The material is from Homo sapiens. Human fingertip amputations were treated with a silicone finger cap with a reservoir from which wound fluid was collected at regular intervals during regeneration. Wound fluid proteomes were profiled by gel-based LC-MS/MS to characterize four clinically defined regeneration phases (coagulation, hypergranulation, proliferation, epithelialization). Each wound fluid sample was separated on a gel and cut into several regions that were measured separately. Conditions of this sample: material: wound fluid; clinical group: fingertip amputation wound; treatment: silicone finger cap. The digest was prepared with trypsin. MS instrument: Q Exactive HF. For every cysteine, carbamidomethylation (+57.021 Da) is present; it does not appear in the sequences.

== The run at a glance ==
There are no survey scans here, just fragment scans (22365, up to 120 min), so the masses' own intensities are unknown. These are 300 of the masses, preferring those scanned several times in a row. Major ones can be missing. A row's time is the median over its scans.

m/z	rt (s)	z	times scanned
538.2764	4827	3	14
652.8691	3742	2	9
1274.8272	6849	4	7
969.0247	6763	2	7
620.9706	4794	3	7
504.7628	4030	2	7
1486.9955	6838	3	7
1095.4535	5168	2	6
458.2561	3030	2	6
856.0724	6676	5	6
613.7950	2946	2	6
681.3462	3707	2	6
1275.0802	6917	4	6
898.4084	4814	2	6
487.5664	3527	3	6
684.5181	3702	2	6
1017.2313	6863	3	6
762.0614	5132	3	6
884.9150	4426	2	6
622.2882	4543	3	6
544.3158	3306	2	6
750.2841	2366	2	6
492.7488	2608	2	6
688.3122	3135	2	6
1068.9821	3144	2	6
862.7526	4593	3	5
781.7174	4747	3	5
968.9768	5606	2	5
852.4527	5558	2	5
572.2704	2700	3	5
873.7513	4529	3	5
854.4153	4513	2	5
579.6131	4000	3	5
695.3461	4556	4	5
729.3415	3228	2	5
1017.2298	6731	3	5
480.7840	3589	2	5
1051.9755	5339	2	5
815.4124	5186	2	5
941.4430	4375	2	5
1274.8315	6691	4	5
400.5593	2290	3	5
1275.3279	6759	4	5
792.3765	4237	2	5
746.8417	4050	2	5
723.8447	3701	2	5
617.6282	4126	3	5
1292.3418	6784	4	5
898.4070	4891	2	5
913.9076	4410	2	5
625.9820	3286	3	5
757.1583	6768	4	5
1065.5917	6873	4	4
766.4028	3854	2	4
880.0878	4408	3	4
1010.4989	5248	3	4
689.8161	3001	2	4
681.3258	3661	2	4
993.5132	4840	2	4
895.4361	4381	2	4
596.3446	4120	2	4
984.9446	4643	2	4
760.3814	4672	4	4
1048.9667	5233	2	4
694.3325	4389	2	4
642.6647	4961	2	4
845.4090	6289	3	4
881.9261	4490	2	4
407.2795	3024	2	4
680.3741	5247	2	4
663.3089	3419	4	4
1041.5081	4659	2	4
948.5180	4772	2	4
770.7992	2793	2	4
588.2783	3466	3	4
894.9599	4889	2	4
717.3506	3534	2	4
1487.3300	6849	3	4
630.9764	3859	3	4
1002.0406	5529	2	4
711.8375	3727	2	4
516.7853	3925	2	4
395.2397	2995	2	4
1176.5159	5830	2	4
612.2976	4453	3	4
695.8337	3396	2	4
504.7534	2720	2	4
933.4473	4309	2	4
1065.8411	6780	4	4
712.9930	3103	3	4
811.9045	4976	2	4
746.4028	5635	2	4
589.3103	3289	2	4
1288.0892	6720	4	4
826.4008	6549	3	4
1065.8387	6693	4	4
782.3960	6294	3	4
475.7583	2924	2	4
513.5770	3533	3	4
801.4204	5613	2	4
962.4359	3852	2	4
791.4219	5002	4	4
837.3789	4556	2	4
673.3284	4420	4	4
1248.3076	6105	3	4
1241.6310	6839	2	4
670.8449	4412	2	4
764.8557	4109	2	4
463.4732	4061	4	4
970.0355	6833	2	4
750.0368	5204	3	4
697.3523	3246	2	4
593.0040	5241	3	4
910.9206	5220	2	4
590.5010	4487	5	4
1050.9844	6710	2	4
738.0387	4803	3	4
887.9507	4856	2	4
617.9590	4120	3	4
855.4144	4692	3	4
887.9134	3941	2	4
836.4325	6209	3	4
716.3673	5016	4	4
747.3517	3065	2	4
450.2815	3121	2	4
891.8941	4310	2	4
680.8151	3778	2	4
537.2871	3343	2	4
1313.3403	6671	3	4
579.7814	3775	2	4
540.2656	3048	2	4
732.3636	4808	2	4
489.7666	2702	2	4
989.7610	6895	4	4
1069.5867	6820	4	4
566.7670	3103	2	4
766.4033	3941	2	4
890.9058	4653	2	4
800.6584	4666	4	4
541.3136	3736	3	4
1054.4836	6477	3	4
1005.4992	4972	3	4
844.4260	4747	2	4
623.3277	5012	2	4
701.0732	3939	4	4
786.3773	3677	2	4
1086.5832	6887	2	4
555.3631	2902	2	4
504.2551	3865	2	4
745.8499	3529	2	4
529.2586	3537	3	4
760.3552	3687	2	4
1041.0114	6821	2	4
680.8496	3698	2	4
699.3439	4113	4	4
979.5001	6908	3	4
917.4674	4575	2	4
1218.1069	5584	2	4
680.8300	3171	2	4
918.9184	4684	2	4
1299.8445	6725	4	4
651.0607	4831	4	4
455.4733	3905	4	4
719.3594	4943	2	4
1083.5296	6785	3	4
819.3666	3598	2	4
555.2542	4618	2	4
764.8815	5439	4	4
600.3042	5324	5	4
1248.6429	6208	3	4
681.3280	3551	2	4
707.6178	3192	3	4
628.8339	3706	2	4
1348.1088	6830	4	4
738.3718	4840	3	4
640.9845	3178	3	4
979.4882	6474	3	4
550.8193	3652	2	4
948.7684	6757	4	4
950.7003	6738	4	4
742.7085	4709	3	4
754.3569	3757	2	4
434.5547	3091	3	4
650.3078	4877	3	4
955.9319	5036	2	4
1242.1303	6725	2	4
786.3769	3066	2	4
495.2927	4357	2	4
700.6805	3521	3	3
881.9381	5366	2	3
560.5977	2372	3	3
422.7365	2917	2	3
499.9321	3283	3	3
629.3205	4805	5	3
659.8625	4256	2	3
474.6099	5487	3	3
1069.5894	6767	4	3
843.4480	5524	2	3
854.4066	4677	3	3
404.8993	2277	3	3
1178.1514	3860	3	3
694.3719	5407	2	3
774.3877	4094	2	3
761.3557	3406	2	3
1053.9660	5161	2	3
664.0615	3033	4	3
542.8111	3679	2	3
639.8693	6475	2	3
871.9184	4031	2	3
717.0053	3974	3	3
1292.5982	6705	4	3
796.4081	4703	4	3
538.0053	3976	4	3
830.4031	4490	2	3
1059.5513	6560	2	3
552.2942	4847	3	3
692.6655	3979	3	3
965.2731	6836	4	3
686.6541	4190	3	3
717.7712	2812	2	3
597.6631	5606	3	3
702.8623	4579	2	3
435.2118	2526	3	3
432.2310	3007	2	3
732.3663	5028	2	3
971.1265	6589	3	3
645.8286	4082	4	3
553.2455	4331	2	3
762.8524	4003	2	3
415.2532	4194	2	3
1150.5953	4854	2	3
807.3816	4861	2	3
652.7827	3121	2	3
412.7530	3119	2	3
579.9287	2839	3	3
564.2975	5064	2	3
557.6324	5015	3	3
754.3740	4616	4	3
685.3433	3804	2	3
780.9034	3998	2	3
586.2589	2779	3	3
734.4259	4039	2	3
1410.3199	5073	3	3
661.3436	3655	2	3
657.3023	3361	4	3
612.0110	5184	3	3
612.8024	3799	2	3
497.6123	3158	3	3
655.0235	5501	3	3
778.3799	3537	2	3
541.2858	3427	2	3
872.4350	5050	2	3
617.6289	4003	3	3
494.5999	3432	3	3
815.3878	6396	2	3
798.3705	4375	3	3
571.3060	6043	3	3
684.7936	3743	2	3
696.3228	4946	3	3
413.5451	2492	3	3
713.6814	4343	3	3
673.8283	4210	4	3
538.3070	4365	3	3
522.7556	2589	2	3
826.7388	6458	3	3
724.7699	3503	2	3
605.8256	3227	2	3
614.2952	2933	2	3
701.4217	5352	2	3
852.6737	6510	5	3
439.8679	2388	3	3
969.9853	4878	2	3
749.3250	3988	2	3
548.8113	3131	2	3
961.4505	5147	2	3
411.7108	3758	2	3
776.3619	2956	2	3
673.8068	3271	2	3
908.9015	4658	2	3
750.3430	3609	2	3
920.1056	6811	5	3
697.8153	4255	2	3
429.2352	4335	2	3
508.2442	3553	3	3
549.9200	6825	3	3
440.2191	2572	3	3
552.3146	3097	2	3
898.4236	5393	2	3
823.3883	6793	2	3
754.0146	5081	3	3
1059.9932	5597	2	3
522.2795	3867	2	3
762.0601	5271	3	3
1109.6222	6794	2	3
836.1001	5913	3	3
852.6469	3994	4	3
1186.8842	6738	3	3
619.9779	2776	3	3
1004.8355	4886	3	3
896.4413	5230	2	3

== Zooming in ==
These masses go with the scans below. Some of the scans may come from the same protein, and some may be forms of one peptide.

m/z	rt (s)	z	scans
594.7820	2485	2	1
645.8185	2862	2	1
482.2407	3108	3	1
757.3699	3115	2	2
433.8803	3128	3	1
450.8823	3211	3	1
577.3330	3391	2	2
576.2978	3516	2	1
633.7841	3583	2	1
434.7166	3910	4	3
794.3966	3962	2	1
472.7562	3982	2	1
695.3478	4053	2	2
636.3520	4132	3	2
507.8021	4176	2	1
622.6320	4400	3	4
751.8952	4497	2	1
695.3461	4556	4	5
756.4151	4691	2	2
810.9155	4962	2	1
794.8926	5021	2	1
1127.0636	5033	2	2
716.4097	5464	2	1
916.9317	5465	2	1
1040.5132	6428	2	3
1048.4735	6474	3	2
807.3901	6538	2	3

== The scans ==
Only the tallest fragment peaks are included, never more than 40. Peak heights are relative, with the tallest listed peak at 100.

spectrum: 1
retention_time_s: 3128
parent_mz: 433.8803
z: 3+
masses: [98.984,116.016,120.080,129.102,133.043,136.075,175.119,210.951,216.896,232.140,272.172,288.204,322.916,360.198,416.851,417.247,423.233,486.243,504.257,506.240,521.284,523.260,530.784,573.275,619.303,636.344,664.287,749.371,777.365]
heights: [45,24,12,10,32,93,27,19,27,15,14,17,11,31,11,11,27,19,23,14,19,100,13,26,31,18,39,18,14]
Ions assigned:
175.119  y(1)+
232.140  y(2)+
360.198  y(3)+
523.260  y(4)+
636.344  y(5)+
504.257  b(4)+
664.287  b(5)+
777.365  b(6)+
506.240  y(4)-NH3+
486.243  b(4)-H2O+
749.371  a(6)+
133.043  immonium C(cam)
136.075  immonium Y
ID: (+26.02)-RYGTCIYQGR (good)
Source protein: Neutrophil defensin 3 (DEFA3, P59666) (or a close relative)

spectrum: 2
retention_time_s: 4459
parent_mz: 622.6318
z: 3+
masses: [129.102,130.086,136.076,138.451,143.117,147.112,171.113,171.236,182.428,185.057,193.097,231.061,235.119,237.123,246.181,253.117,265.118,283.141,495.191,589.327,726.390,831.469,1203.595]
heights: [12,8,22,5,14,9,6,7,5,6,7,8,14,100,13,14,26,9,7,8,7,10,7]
Ions assigned: none made
ID: no reliable match

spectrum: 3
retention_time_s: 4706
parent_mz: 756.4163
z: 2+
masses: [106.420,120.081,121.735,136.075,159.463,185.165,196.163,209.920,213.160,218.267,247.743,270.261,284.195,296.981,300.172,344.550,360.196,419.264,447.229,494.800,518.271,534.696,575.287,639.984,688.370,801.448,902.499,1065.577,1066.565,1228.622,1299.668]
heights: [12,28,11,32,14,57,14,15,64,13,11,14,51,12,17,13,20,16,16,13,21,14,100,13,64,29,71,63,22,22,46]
Ions assigned:
360.196  y(3)+
447.229  y(4)+
518.271  y(5)+
575.287  y(6)+
688.370  y(7)+
801.448  y(8)+
902.499  y(9)+
1228.622  y(11)+
1299.668  y(12)+
213.160  b(2)+
284.195  b(3)+
1065.577  b(10)+
185.165  a(2)+
136.075  immonium Y
ID: LVAYYTLIGASGQR (firm)
Source protein: Complement C3 (C3, P01024)

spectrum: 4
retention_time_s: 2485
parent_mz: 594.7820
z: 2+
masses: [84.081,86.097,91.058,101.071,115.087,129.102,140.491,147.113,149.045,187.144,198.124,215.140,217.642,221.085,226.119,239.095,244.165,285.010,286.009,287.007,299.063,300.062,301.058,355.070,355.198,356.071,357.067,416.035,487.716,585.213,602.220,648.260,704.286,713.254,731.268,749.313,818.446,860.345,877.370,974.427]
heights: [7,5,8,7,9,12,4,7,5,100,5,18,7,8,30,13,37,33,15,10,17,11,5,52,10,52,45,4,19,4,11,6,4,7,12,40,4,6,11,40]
Ions assigned:
147.113  y(1)+
244.165  y(2)+
648.260  y(5)+
749.313  y(6)+
877.370  y(7)+
974.427  y(8)+
487.716  y(8)++
215.140  b(2)+
129.102  y(1)-H2O+
355.198  y(3)-H2O+
860.345  y(7)-NH3+
187.144  a(2)+
198.124  internal PQ-CO
226.119  internal PQ
602.220  internal PQTCD
731.268  internal PQTCDE
84.081  immonium K-NH3
86.097  immonium L/I
101.071  immonium Q
ID: TLPQTCDEPK (firm)
Source protein: Alpha-2-macroglobulin (A2M, P01023)

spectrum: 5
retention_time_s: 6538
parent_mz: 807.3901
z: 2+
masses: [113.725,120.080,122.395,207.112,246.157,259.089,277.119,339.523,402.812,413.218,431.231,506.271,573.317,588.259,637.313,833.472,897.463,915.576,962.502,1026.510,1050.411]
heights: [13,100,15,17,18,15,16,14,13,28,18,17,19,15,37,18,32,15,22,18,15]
Ions assigned:
246.157  y(2)+
506.271  y(4)+
637.313  y(5)+
897.463  y(7)+
1026.510  y(8)+
588.259  b(5)+
573.317  y(5)-CH4SO+
962.502  y(8)-CH4SO+
207.112  b(2)-H2O+
259.089  internal EE
277.119  internal FE
120.080  immonium F
ID: (-17.03)-QLSFEEFIMLM(+15.99)AR (good); (-17.03)-QLSFEEFIM(+15.99)LMAR (speculative)
Source protein: Protein S100-A9 (S100A9, P06702)

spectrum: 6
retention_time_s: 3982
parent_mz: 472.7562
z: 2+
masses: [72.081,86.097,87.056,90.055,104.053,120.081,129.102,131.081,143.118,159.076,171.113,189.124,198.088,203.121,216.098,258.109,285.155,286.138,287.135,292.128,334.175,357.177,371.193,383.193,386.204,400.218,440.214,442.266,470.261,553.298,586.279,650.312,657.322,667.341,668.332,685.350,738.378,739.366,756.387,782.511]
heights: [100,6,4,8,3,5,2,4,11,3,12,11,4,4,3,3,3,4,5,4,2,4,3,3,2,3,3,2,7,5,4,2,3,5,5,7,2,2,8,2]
Ions assigned:
90.055  y(1)+
189.124  y(2)+
171.113  b(2)+
286.138  b(3)+
357.177  b(4)+
470.261  b(5)+
685.350  b(7)+
756.387  b(8)+
553.298  b(6)-H2O+
667.341  b(7)-H2O+
668.332  b(7)-NH3+
738.378  b(8)-H2O+
739.366  b(8)-NH3+
143.118  a(2)+
442.266  a(5)+
198.088  internal TN-H2O
216.098  internal TN
258.109  internal ADA
285.155  internal NAV
287.135  internal TNA
371.193  internal ADAL
386.204  internal TNAV
400.218  internal ALTN
72.081  immonium V
86.097  immonium L/I
87.056  immonium N
ID: VADALTNAVA (firm)
Source protein: Hemoglobin subunit alpha (HBA1, P69905) (or a close relative)

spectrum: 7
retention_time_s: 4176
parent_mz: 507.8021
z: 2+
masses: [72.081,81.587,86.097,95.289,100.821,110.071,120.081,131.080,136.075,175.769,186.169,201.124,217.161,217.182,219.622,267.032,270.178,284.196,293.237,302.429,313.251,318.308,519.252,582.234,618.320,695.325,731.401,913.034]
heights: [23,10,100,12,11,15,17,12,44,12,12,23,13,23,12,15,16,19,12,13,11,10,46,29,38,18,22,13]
Ions assigned: none made
ID: no confident match

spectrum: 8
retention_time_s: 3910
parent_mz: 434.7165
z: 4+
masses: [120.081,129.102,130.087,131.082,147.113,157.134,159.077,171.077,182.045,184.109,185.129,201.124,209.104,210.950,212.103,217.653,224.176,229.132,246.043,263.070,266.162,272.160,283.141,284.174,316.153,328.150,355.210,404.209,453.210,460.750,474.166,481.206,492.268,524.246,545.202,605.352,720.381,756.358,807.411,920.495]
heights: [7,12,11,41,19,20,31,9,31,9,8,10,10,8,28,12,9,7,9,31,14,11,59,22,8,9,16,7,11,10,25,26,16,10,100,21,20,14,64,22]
Ions assigned:
147.113  y(1)+
284.174  y(2)+
355.210  y(3)+
492.268  y(4)+
605.352  y(5)+
720.381  y(6)+
807.411  y(7)+
404.209  y(7)++
920.495  y(8)+
460.750  y(8)++
263.070  b(2)+
474.166  b(4)+
545.202  b(5)+
129.102  y(1)-H2O+
130.087  y(1)-NH3+
266.162  y(2)-H2O+
481.206  b(5)-CH4SO+
131.082  internal SA-CO
157.134  internal AL-CO
159.077  internal SA
184.109  internal PN-CO
185.129  internal AL
201.124  internal LS
209.104  internal HA
212.103  internal PN
272.160  internal ALS
283.141  internal PNA
316.153  internal LSD
453.210  internal SDLH
ID: DM(+15.99)PNALSALSDLHAHK (firm)
Source protein: Hemoglobin subunit alpha (HBA1, P69905) (or a close relative)

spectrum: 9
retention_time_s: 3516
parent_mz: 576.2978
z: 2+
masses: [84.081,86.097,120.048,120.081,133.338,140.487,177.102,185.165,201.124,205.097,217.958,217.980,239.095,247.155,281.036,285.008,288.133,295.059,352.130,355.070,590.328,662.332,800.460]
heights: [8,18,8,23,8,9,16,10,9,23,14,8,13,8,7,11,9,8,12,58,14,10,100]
Ions assigned:
590.328  y(5)+
800.460  y(7)+
205.097  b(2)+
352.130  b(3)+
288.133  b(3)-CH4SO+
177.102  a(2)+
201.124  internal LS
86.097  immonium L/I
120.081  immonium F
ID: GFM(+15.99)PLSTQVR (tentative)
Source protein: Heparin cofactor 2 (SERPIND1, P05546), if the peptide is right

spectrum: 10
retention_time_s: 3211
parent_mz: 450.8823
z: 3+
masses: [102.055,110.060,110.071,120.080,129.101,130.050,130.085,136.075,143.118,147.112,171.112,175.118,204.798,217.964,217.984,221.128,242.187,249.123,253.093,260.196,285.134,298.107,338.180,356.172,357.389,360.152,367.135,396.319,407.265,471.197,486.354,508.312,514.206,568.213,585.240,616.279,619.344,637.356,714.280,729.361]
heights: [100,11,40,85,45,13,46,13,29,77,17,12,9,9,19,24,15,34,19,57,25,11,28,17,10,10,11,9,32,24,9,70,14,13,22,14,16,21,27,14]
Ions assigned:
147.112  y(1)+
260.196  y(2)+
407.265  y(3)+
508.312  y(4)+
637.356  y(5)+
356.172  b(3)+
471.197  b(4)+
585.240  b(5)+
714.280  b(6)+
129.101  y(1)-H2O+
130.085  y(1)-NH3+
242.187  y(2)-H2O+
619.344  y(5)-H2O+
568.213  b(5)-NH3+
221.128  internal TF-CO
249.123  internal TF
253.093  internal HD
285.134  internal FH
367.135  internal HDN
514.206  internal FHDN
102.055  immonium E
110.071  immonium H
120.080  immonium F
ID: AFHDNEETFLK (firm)
Source protein: Albumin (ALB, P02768)

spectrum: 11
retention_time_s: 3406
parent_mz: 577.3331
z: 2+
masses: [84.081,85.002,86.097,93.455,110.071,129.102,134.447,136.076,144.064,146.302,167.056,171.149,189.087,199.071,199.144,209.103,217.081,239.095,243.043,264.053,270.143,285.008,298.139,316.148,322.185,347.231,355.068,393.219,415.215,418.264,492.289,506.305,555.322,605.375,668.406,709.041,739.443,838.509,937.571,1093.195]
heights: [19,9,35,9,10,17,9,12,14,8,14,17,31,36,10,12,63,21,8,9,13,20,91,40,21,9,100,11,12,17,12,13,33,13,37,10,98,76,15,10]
Ions assigned:
347.231  y(3)+
418.264  y(4)+
555.322  y(5)+
668.406  y(6)+
739.443  y(7)+
838.509  y(8)+
937.571  y(9)+
217.081  b(2)+
316.148  b(3)+
415.215  b(4)+
129.102  y(1)-H2O+
199.071  b(2)-H2O+
298.139  b(3)-H2O+
189.087  a(2)+
171.149  internal VV-CO
199.144  internal VV
209.103  internal HA
322.185  internal ALH
393.219  internal ALHA
84.081  immonium K-NH3
86.097  immonium L/I
110.071  immonium H
ID: DTVVALHALSK (firm)
Source protein: Alpha-2-macroglobulin (A2M, P01023)

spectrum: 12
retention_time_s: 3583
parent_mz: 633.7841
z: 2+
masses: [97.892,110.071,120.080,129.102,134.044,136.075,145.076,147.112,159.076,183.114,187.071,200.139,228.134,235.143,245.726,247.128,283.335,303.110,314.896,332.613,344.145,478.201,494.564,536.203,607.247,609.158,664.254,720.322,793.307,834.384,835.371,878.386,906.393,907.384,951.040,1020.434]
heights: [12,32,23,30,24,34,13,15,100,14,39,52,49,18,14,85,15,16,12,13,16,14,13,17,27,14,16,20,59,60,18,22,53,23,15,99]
Ions assigned:
134.044  y(1)+
247.128  y(2)+
187.071  b(2)+
536.203  b(5)+
793.307  b(7)+
906.393  b(8)+
1020.434  b(9)+
344.145  y(3)-NH3+
159.076  a(2)+
200.139  internal LN-CO
228.134  internal LN
478.201  internal PDHQ
607.247  internal PDHQE
110.071  immonium H
ID: DAPDHQELNLD (firm)
Source protein: Complement C3 (C3, P01024)

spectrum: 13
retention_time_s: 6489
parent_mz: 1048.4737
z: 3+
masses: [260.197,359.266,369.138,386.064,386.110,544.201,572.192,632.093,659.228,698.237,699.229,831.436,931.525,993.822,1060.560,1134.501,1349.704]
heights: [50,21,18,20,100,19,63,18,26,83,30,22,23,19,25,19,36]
Ions assigned:
260.197  y(2)+
359.266  y(3)+
931.525  y(8)+
1060.560  y(9)+
1349.704  y(12)+
386.110  b(3)+
572.192  b(4)+
659.228  b(5)+
698.237  b(6)-H2O+
699.229  b(6)-NH3+
544.201  a(4)+
ID: CN(-17.03)QWSGLSEGSVTCSSASTTEDCIALVLK (speculative); CNQ(-17.03)WSGLSEGSVTCSSASTTEDCIALVLK (speculative)
Source protein: Lactotransferrin (LTF, P02788), if the peptide is right

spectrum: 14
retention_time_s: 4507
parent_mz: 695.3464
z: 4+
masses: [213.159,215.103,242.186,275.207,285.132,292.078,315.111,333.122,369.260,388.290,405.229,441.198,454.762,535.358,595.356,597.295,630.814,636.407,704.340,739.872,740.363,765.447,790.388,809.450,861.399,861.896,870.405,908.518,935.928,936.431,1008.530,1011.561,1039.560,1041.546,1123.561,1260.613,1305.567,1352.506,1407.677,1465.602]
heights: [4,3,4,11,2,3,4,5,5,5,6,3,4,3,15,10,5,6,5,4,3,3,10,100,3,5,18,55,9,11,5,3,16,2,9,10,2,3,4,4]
Ions assigned:
275.207  y(2)+
388.290  y(3)+
535.358  y(4)+
636.407  y(5)+
765.447  y(6)+
1008.530  y(8)+
1123.561  y(9)+
1260.613  y(10)+
630.814  y(10)++
1407.677  y(11)+
704.340  y(11)++
739.872  y(12)++
790.388  y(13)++
870.405  y(14)++
935.928  y(15)++
213.159  b(2)+
369.260  b(3)+
595.356  b(5)+
809.450  b(7)+
405.229  b(7)++
908.518  b(8)+
454.762  b(8)++
1039.560  b(9)+
861.399  y(14)-H2O++
861.896  y(14)-NH3++
1011.561  a(9)+
215.103  internal VD
242.186  internal LK
285.132  internal FH
292.078  internal MC
315.111  internal CTA-H2O
333.122  internal CTA
441.198  internal PEVD
936.431  y(15)++ isotope
ID: LVRPEVDVMCTAFHDNEETFLKK (firm)
Source protein: Albumin (ALB, P02768)

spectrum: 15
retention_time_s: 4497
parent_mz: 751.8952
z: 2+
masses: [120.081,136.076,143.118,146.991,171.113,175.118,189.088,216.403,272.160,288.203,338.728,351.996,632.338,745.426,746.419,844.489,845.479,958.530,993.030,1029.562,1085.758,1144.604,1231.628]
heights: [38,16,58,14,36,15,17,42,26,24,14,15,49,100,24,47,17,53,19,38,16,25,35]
Ions assigned:
175.118  y(1)+
288.203  y(2)+
632.338  y(5)+
745.426  y(6)+
844.489  y(7)+
958.530  y(8)+
1029.562  y(9)+
1144.604  y(10)+
1231.628  y(11)+
171.113  b(2)+
272.160  b(3)+
143.118  a(2)+
189.088  internal TS
ID: GITSDANVLTNELR (firm)
Source protein: Proteasome subunit alpha type-4 (PSMA4, P25789)

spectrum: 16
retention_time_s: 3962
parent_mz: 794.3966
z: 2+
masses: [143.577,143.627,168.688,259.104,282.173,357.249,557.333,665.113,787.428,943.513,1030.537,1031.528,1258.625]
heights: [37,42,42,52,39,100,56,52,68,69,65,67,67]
Ions assigned:
357.249  y(3)+
557.333  y(5)+
787.428  y(7)+
943.513  y(9)+
1030.537  y(10)+
259.104  b(3)+
ID: SNGADLSGVTEEAPLK (good)
Source protein: Alpha-1-antitrypsin (SERPINA1, P01009)

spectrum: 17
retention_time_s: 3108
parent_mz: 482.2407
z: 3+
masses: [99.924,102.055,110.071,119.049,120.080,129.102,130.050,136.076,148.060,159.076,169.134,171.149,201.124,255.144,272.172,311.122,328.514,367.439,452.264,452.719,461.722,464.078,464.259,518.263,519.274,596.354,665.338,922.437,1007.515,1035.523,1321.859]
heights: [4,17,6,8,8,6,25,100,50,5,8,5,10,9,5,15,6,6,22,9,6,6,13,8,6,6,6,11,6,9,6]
Ions assigned:
148.060  y(1)+
311.122  y(2)+
922.437  b(8)+
461.722  b(8)++
1035.523  b(9)+
518.263  b(9)++
130.050  y(1)-H2O+
452.719  b(8)-H2O++
102.055  a(1)+
159.076  a(2)+
110.071  immonium H
136.076  immonium Y
ID: EGAIHREELVYE (fair)
Source protein: Complement C4-A (C4A, P0C0L4) (or a close relative), if the peptide is right

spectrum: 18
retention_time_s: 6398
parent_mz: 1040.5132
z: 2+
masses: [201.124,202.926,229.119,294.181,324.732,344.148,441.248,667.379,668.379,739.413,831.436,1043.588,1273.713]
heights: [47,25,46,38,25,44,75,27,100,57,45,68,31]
Ions assigned:
294.181  y(2)+
441.248  y(3)+
831.436  y(6)+
1043.588  y(8)+
1273.713  y(10)+
229.119  b(2)+
344.148  b(3)+
201.124  a(2)+
ID: DLDSQTM(+15.99)MVLVNYIFFK (good); DLDSQTMM(+15.99)VLVNYIFFK (speculative)
Source protein: Alpha-1-antichymotrypsin (SERPINA3, P01011)

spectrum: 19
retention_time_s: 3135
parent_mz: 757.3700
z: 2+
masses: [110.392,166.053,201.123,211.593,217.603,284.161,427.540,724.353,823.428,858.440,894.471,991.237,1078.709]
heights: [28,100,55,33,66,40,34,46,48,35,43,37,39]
Ions assigned:
166.053  y(1)+
724.353  b(7)+
823.428  b(8)+
894.471  b(9)+
ID: AEATTLHVAPQGTAM(+15.99) (fair)
Source protein: Complement component C8 gamma chain (C8G, P07360), if the peptide is right

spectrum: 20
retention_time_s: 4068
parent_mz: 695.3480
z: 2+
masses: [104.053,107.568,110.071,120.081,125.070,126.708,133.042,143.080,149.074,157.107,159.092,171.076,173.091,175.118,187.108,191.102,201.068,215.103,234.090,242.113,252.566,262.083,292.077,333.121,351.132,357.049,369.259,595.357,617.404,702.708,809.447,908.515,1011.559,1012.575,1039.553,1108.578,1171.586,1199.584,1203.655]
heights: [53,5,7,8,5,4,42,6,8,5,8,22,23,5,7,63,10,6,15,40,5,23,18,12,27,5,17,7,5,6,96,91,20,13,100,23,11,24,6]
Compared with scan 14, this peptide measures about 1388.68 Da lighter. Shared peaks include scan 14's b(3)+, b(5)+, b(7)+, b(8)+ and b(9)+.
Ions assigned:
191.102  y(2)+
351.132  y(3)+
369.259  b(3)+
595.357  b(5)+
809.447  b(7)+
908.515  b(8)+
1039.553  b(9)+
1199.584  b(10)+
173.091  y(2)-H2O+
333.121  y(3)-H2O+
1011.559  a(9)+
1171.586  a(10)+
187.108  internal VD-CO
215.103  internal VD
234.090  internal CT-CO
262.083  internal CT
292.077  internal MC
104.053  immonium M
133.042  immonium C(cam)
ID: LVRPEVDVMCTA (firm)
Source protein: Albumin (ALB, P02768)

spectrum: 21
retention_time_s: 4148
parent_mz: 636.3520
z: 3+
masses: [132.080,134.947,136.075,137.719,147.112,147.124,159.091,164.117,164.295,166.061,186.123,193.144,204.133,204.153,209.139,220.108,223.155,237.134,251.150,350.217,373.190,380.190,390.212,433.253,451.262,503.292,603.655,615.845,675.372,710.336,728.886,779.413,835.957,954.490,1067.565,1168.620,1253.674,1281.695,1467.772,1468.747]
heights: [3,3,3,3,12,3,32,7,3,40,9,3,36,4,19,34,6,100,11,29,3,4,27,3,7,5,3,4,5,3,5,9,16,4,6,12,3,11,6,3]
Ions assigned:
779.413  y(12)++
835.957  y(13)++
237.134  b(2)+
350.217  b(3)+
209.139  a(2)+
223.155  internal HL-CO
251.150  internal HL
159.091  immonium W
ID: VHLPEVRVQVWFQNR (tentative)
Source protein: Retina and anterior neural fold homeobox protein 2 (RAX2, Q96IS3), if the peptide is right

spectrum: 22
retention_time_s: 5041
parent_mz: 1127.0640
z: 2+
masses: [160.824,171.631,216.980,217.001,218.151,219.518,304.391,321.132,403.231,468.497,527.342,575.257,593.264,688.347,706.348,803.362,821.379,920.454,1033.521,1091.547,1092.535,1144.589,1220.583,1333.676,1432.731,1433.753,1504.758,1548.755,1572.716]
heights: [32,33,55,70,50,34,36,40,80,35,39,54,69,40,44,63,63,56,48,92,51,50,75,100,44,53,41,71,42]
Ions assigned:
218.151  y(2)+
403.231  y(4)+
1091.547  y(10)+
1220.583  y(11)+
1333.676  y(12)+
1432.731  y(13)+
593.264  b(5)+
706.348  b(6)+
821.379  b(7)+
920.454  b(8)+
1033.521  b(9)+
575.257  b(5)-H2O+
688.347  b(6)-H2O+
803.362  b(7)-H2O+
1572.716  b(14)-H2O+
ID: (+42.01)-LGEHNIDVLEGNEQFINAAK (tentative)
Source protein: Trypsin (P00761, Sus scrofa), a common contaminant, if the peptide is right

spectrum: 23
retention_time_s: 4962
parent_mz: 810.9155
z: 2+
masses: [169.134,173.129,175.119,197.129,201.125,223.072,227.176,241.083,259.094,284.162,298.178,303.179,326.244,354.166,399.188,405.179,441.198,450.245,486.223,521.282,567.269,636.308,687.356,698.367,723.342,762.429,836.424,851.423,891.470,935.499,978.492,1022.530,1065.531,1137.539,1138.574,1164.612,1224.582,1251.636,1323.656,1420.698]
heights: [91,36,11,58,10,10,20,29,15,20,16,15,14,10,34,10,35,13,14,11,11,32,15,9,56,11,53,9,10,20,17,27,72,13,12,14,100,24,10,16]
Ions assigned:
175.119  y(1)+
303.179  y(2)+
636.308  y(5)+
723.342  y(6)+
836.424  y(7)+
935.499  y(8)+
1022.530  y(9)+
1137.539  y(10)+
1224.582  y(11)+
1323.656  y(12)+
1420.698  y(13)+
201.125  b(2)+
298.178  b(3)+
173.129  a(2)+
169.134  internal PV-CO
197.129  internal PV
284.162  internal PVS
399.188  internal PVSD
405.179  internal FEQ
486.223  internal PVSDS
ID: SLPVSDSVLSGFEQR (firm)
Source protein: Complement component C8 gamma chain (C8G, P07360)

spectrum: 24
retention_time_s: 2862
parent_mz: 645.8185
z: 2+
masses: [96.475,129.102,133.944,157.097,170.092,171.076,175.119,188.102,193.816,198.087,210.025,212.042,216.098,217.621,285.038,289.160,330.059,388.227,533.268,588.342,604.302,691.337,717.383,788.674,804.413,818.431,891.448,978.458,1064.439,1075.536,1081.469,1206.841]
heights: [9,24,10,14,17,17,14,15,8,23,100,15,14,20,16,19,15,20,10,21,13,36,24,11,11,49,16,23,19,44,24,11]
Ions assigned:
175.119  y(1)+
533.268  y(5)+
604.302  y(6)+
691.337  y(7)+
804.413  y(8)+
891.448  y(9)+
1075.536  y(11)+
216.098  b(2)+
198.087  b(2)-H2O+
188.102  a(2)+
ID: QSPSSLSASVGDR (firm)
Source protein: Immunoglobulin kappa variable 1-39 (IGKV1-39, P01597) (or a close relative)

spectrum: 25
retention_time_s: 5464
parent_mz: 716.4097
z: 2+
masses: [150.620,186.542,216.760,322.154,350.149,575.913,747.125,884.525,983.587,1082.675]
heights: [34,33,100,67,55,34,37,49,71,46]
Ions assigned:
884.525  y(9)+
983.587  y(10)+
1082.675  y(11)+
350.149  b(2)+
322.154  a(2)+
ID: WYVVGLAGNAILR (good)
Source protein: Neutrophil gelatinase-associated lipocalin (LCN2, P80188)

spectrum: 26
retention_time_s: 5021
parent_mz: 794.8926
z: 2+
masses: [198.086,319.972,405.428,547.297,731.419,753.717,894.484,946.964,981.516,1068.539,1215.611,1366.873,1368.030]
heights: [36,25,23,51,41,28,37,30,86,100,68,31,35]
Ions assigned:
547.297  y(4)+
731.419  y(6)+
894.484  y(7)+
981.516  y(8)+
1068.539  y(9)+
1215.611  y(10)+
198.086  b(3)-H2O+
ID: ASGGTFSSYAISWVR (good)
Source protein: Immunoglobulin heavy variable 1-69D (IGHV1-69D, A0A0B4J2H0) (or a close relative)

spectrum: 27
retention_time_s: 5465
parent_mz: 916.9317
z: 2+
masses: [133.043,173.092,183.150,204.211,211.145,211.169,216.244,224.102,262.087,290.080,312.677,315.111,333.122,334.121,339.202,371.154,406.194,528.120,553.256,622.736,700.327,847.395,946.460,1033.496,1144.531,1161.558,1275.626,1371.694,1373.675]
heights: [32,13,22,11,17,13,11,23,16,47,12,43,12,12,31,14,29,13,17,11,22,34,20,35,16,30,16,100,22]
Ions assigned:
406.194  y(4)+
553.256  y(5)+
700.327  y(6)+
847.395  y(7)+
946.460  y(8)+
1033.496  y(9)+
1161.558  y(10)+
1371.694  y(12)+
173.092  b(2)+
333.122  b(3)+
1144.531  y(10)-NH3+
315.111  b(3)-H2O+
183.150  internal PI-CO
211.145  internal PI
262.087  internal TC
290.080  internal CE
339.202  internal PIQ
133.043  immonium C(cam)
ID: ATCEPIQSVFFFSGDK (firm)
Source protein: Vitronectin (VTN, P04004)

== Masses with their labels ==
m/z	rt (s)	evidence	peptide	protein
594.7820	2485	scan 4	TLPQTCDEPK	A2M
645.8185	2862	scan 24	QSPSSLSASVGDR	IGKV1-39 (or a close relative)
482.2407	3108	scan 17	EGAIHREELVYE (uncertain)	C4A (or a close relative), if the peptide is right
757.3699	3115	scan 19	AEATTLHVAPQGTAM(+15.99) (uncertain)	C8G, if the peptide is right
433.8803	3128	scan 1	(+26.02)-RYGTCIYQGR	DEFA3 (or a close relative)
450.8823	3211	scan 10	AFHDNEETFLK	ALB
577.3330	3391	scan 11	DTVVALHALSK	A2M
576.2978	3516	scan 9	GFM(+15.99)PLSTQVR (uncertain)	SERPIND1, if the peptide is right
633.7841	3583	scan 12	DAPDHQELNLD	C3
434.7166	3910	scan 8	DM(+15.99)PNALSALSDLHAHK	HBA1 (or a close relative)
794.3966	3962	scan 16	SNGADLSGVTEEAPLK	SERPINA1
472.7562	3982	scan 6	VADALTNAVA	HBA1 (or a close relative)
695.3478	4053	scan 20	LVRPEVDVMCTA	ALB
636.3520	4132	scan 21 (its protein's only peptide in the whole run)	VHLPEVRVQVWFQNR (uncertain)	RAX2, if the peptide is right (rests on one peptide)
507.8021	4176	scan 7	unassigned	-
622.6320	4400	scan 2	unassigned	-
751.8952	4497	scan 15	GITSDANVLTNELR	PSMA4
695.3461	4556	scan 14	LVRPEVDVMCTAFHDNEETFLKK	ALB
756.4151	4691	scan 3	LVAYYTLIGASGQR	C3
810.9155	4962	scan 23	SLPVSDSVLSGFEQR	C8G
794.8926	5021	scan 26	ASGGTFSSYAISWVR	IGHV1-69D (or a close relative)
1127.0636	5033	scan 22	(+42.01)-LGEHNIDVLEGNEQFINAAK (only a guess)	Trypsin (P00761) of Sus scrofa, a contaminant, if the peptide is right
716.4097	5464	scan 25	WYVVGLAGNAILR	LCN2
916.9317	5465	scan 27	ATCEPIQSVFFFSGDK	VTN
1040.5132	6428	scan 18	DLDSQTM(+15.99)MVLVNYIFFK (site uncertain)	SERPINA3
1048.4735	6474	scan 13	CN(-17.03)QWSGLSEGSVTCSSASTTEDCIALVLK (only a guess)	LTF, if the peptide is right
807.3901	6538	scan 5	(-17.03)-QLSFEEFIMLM(+15.99)AR (site uncertain)	S100A9

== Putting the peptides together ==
- Scans 3 and 12: 2 peptides of Complement C3 (C3, P01024). These scans cover residues 531-544 and 1285-1295 of its 1663 residues.
- Scans 4 and 11: 2 peptides of Alpha-2-macroglobulin (A2M, P01023). These scans cover residues 1253-1263 and 1347-1356 of its 1474 residues.
- Scans 6 and 8: 2 peptides of Hemoglobin subunit alpha (HBA1, P69905). These scans cover residues 63-72 and 76-91 of its 142 residues.
- Scans 10, 14 and 20: 3 peptides of Albumin (ALB, P02768). These scans cover residues 139-161 of its 609 residues.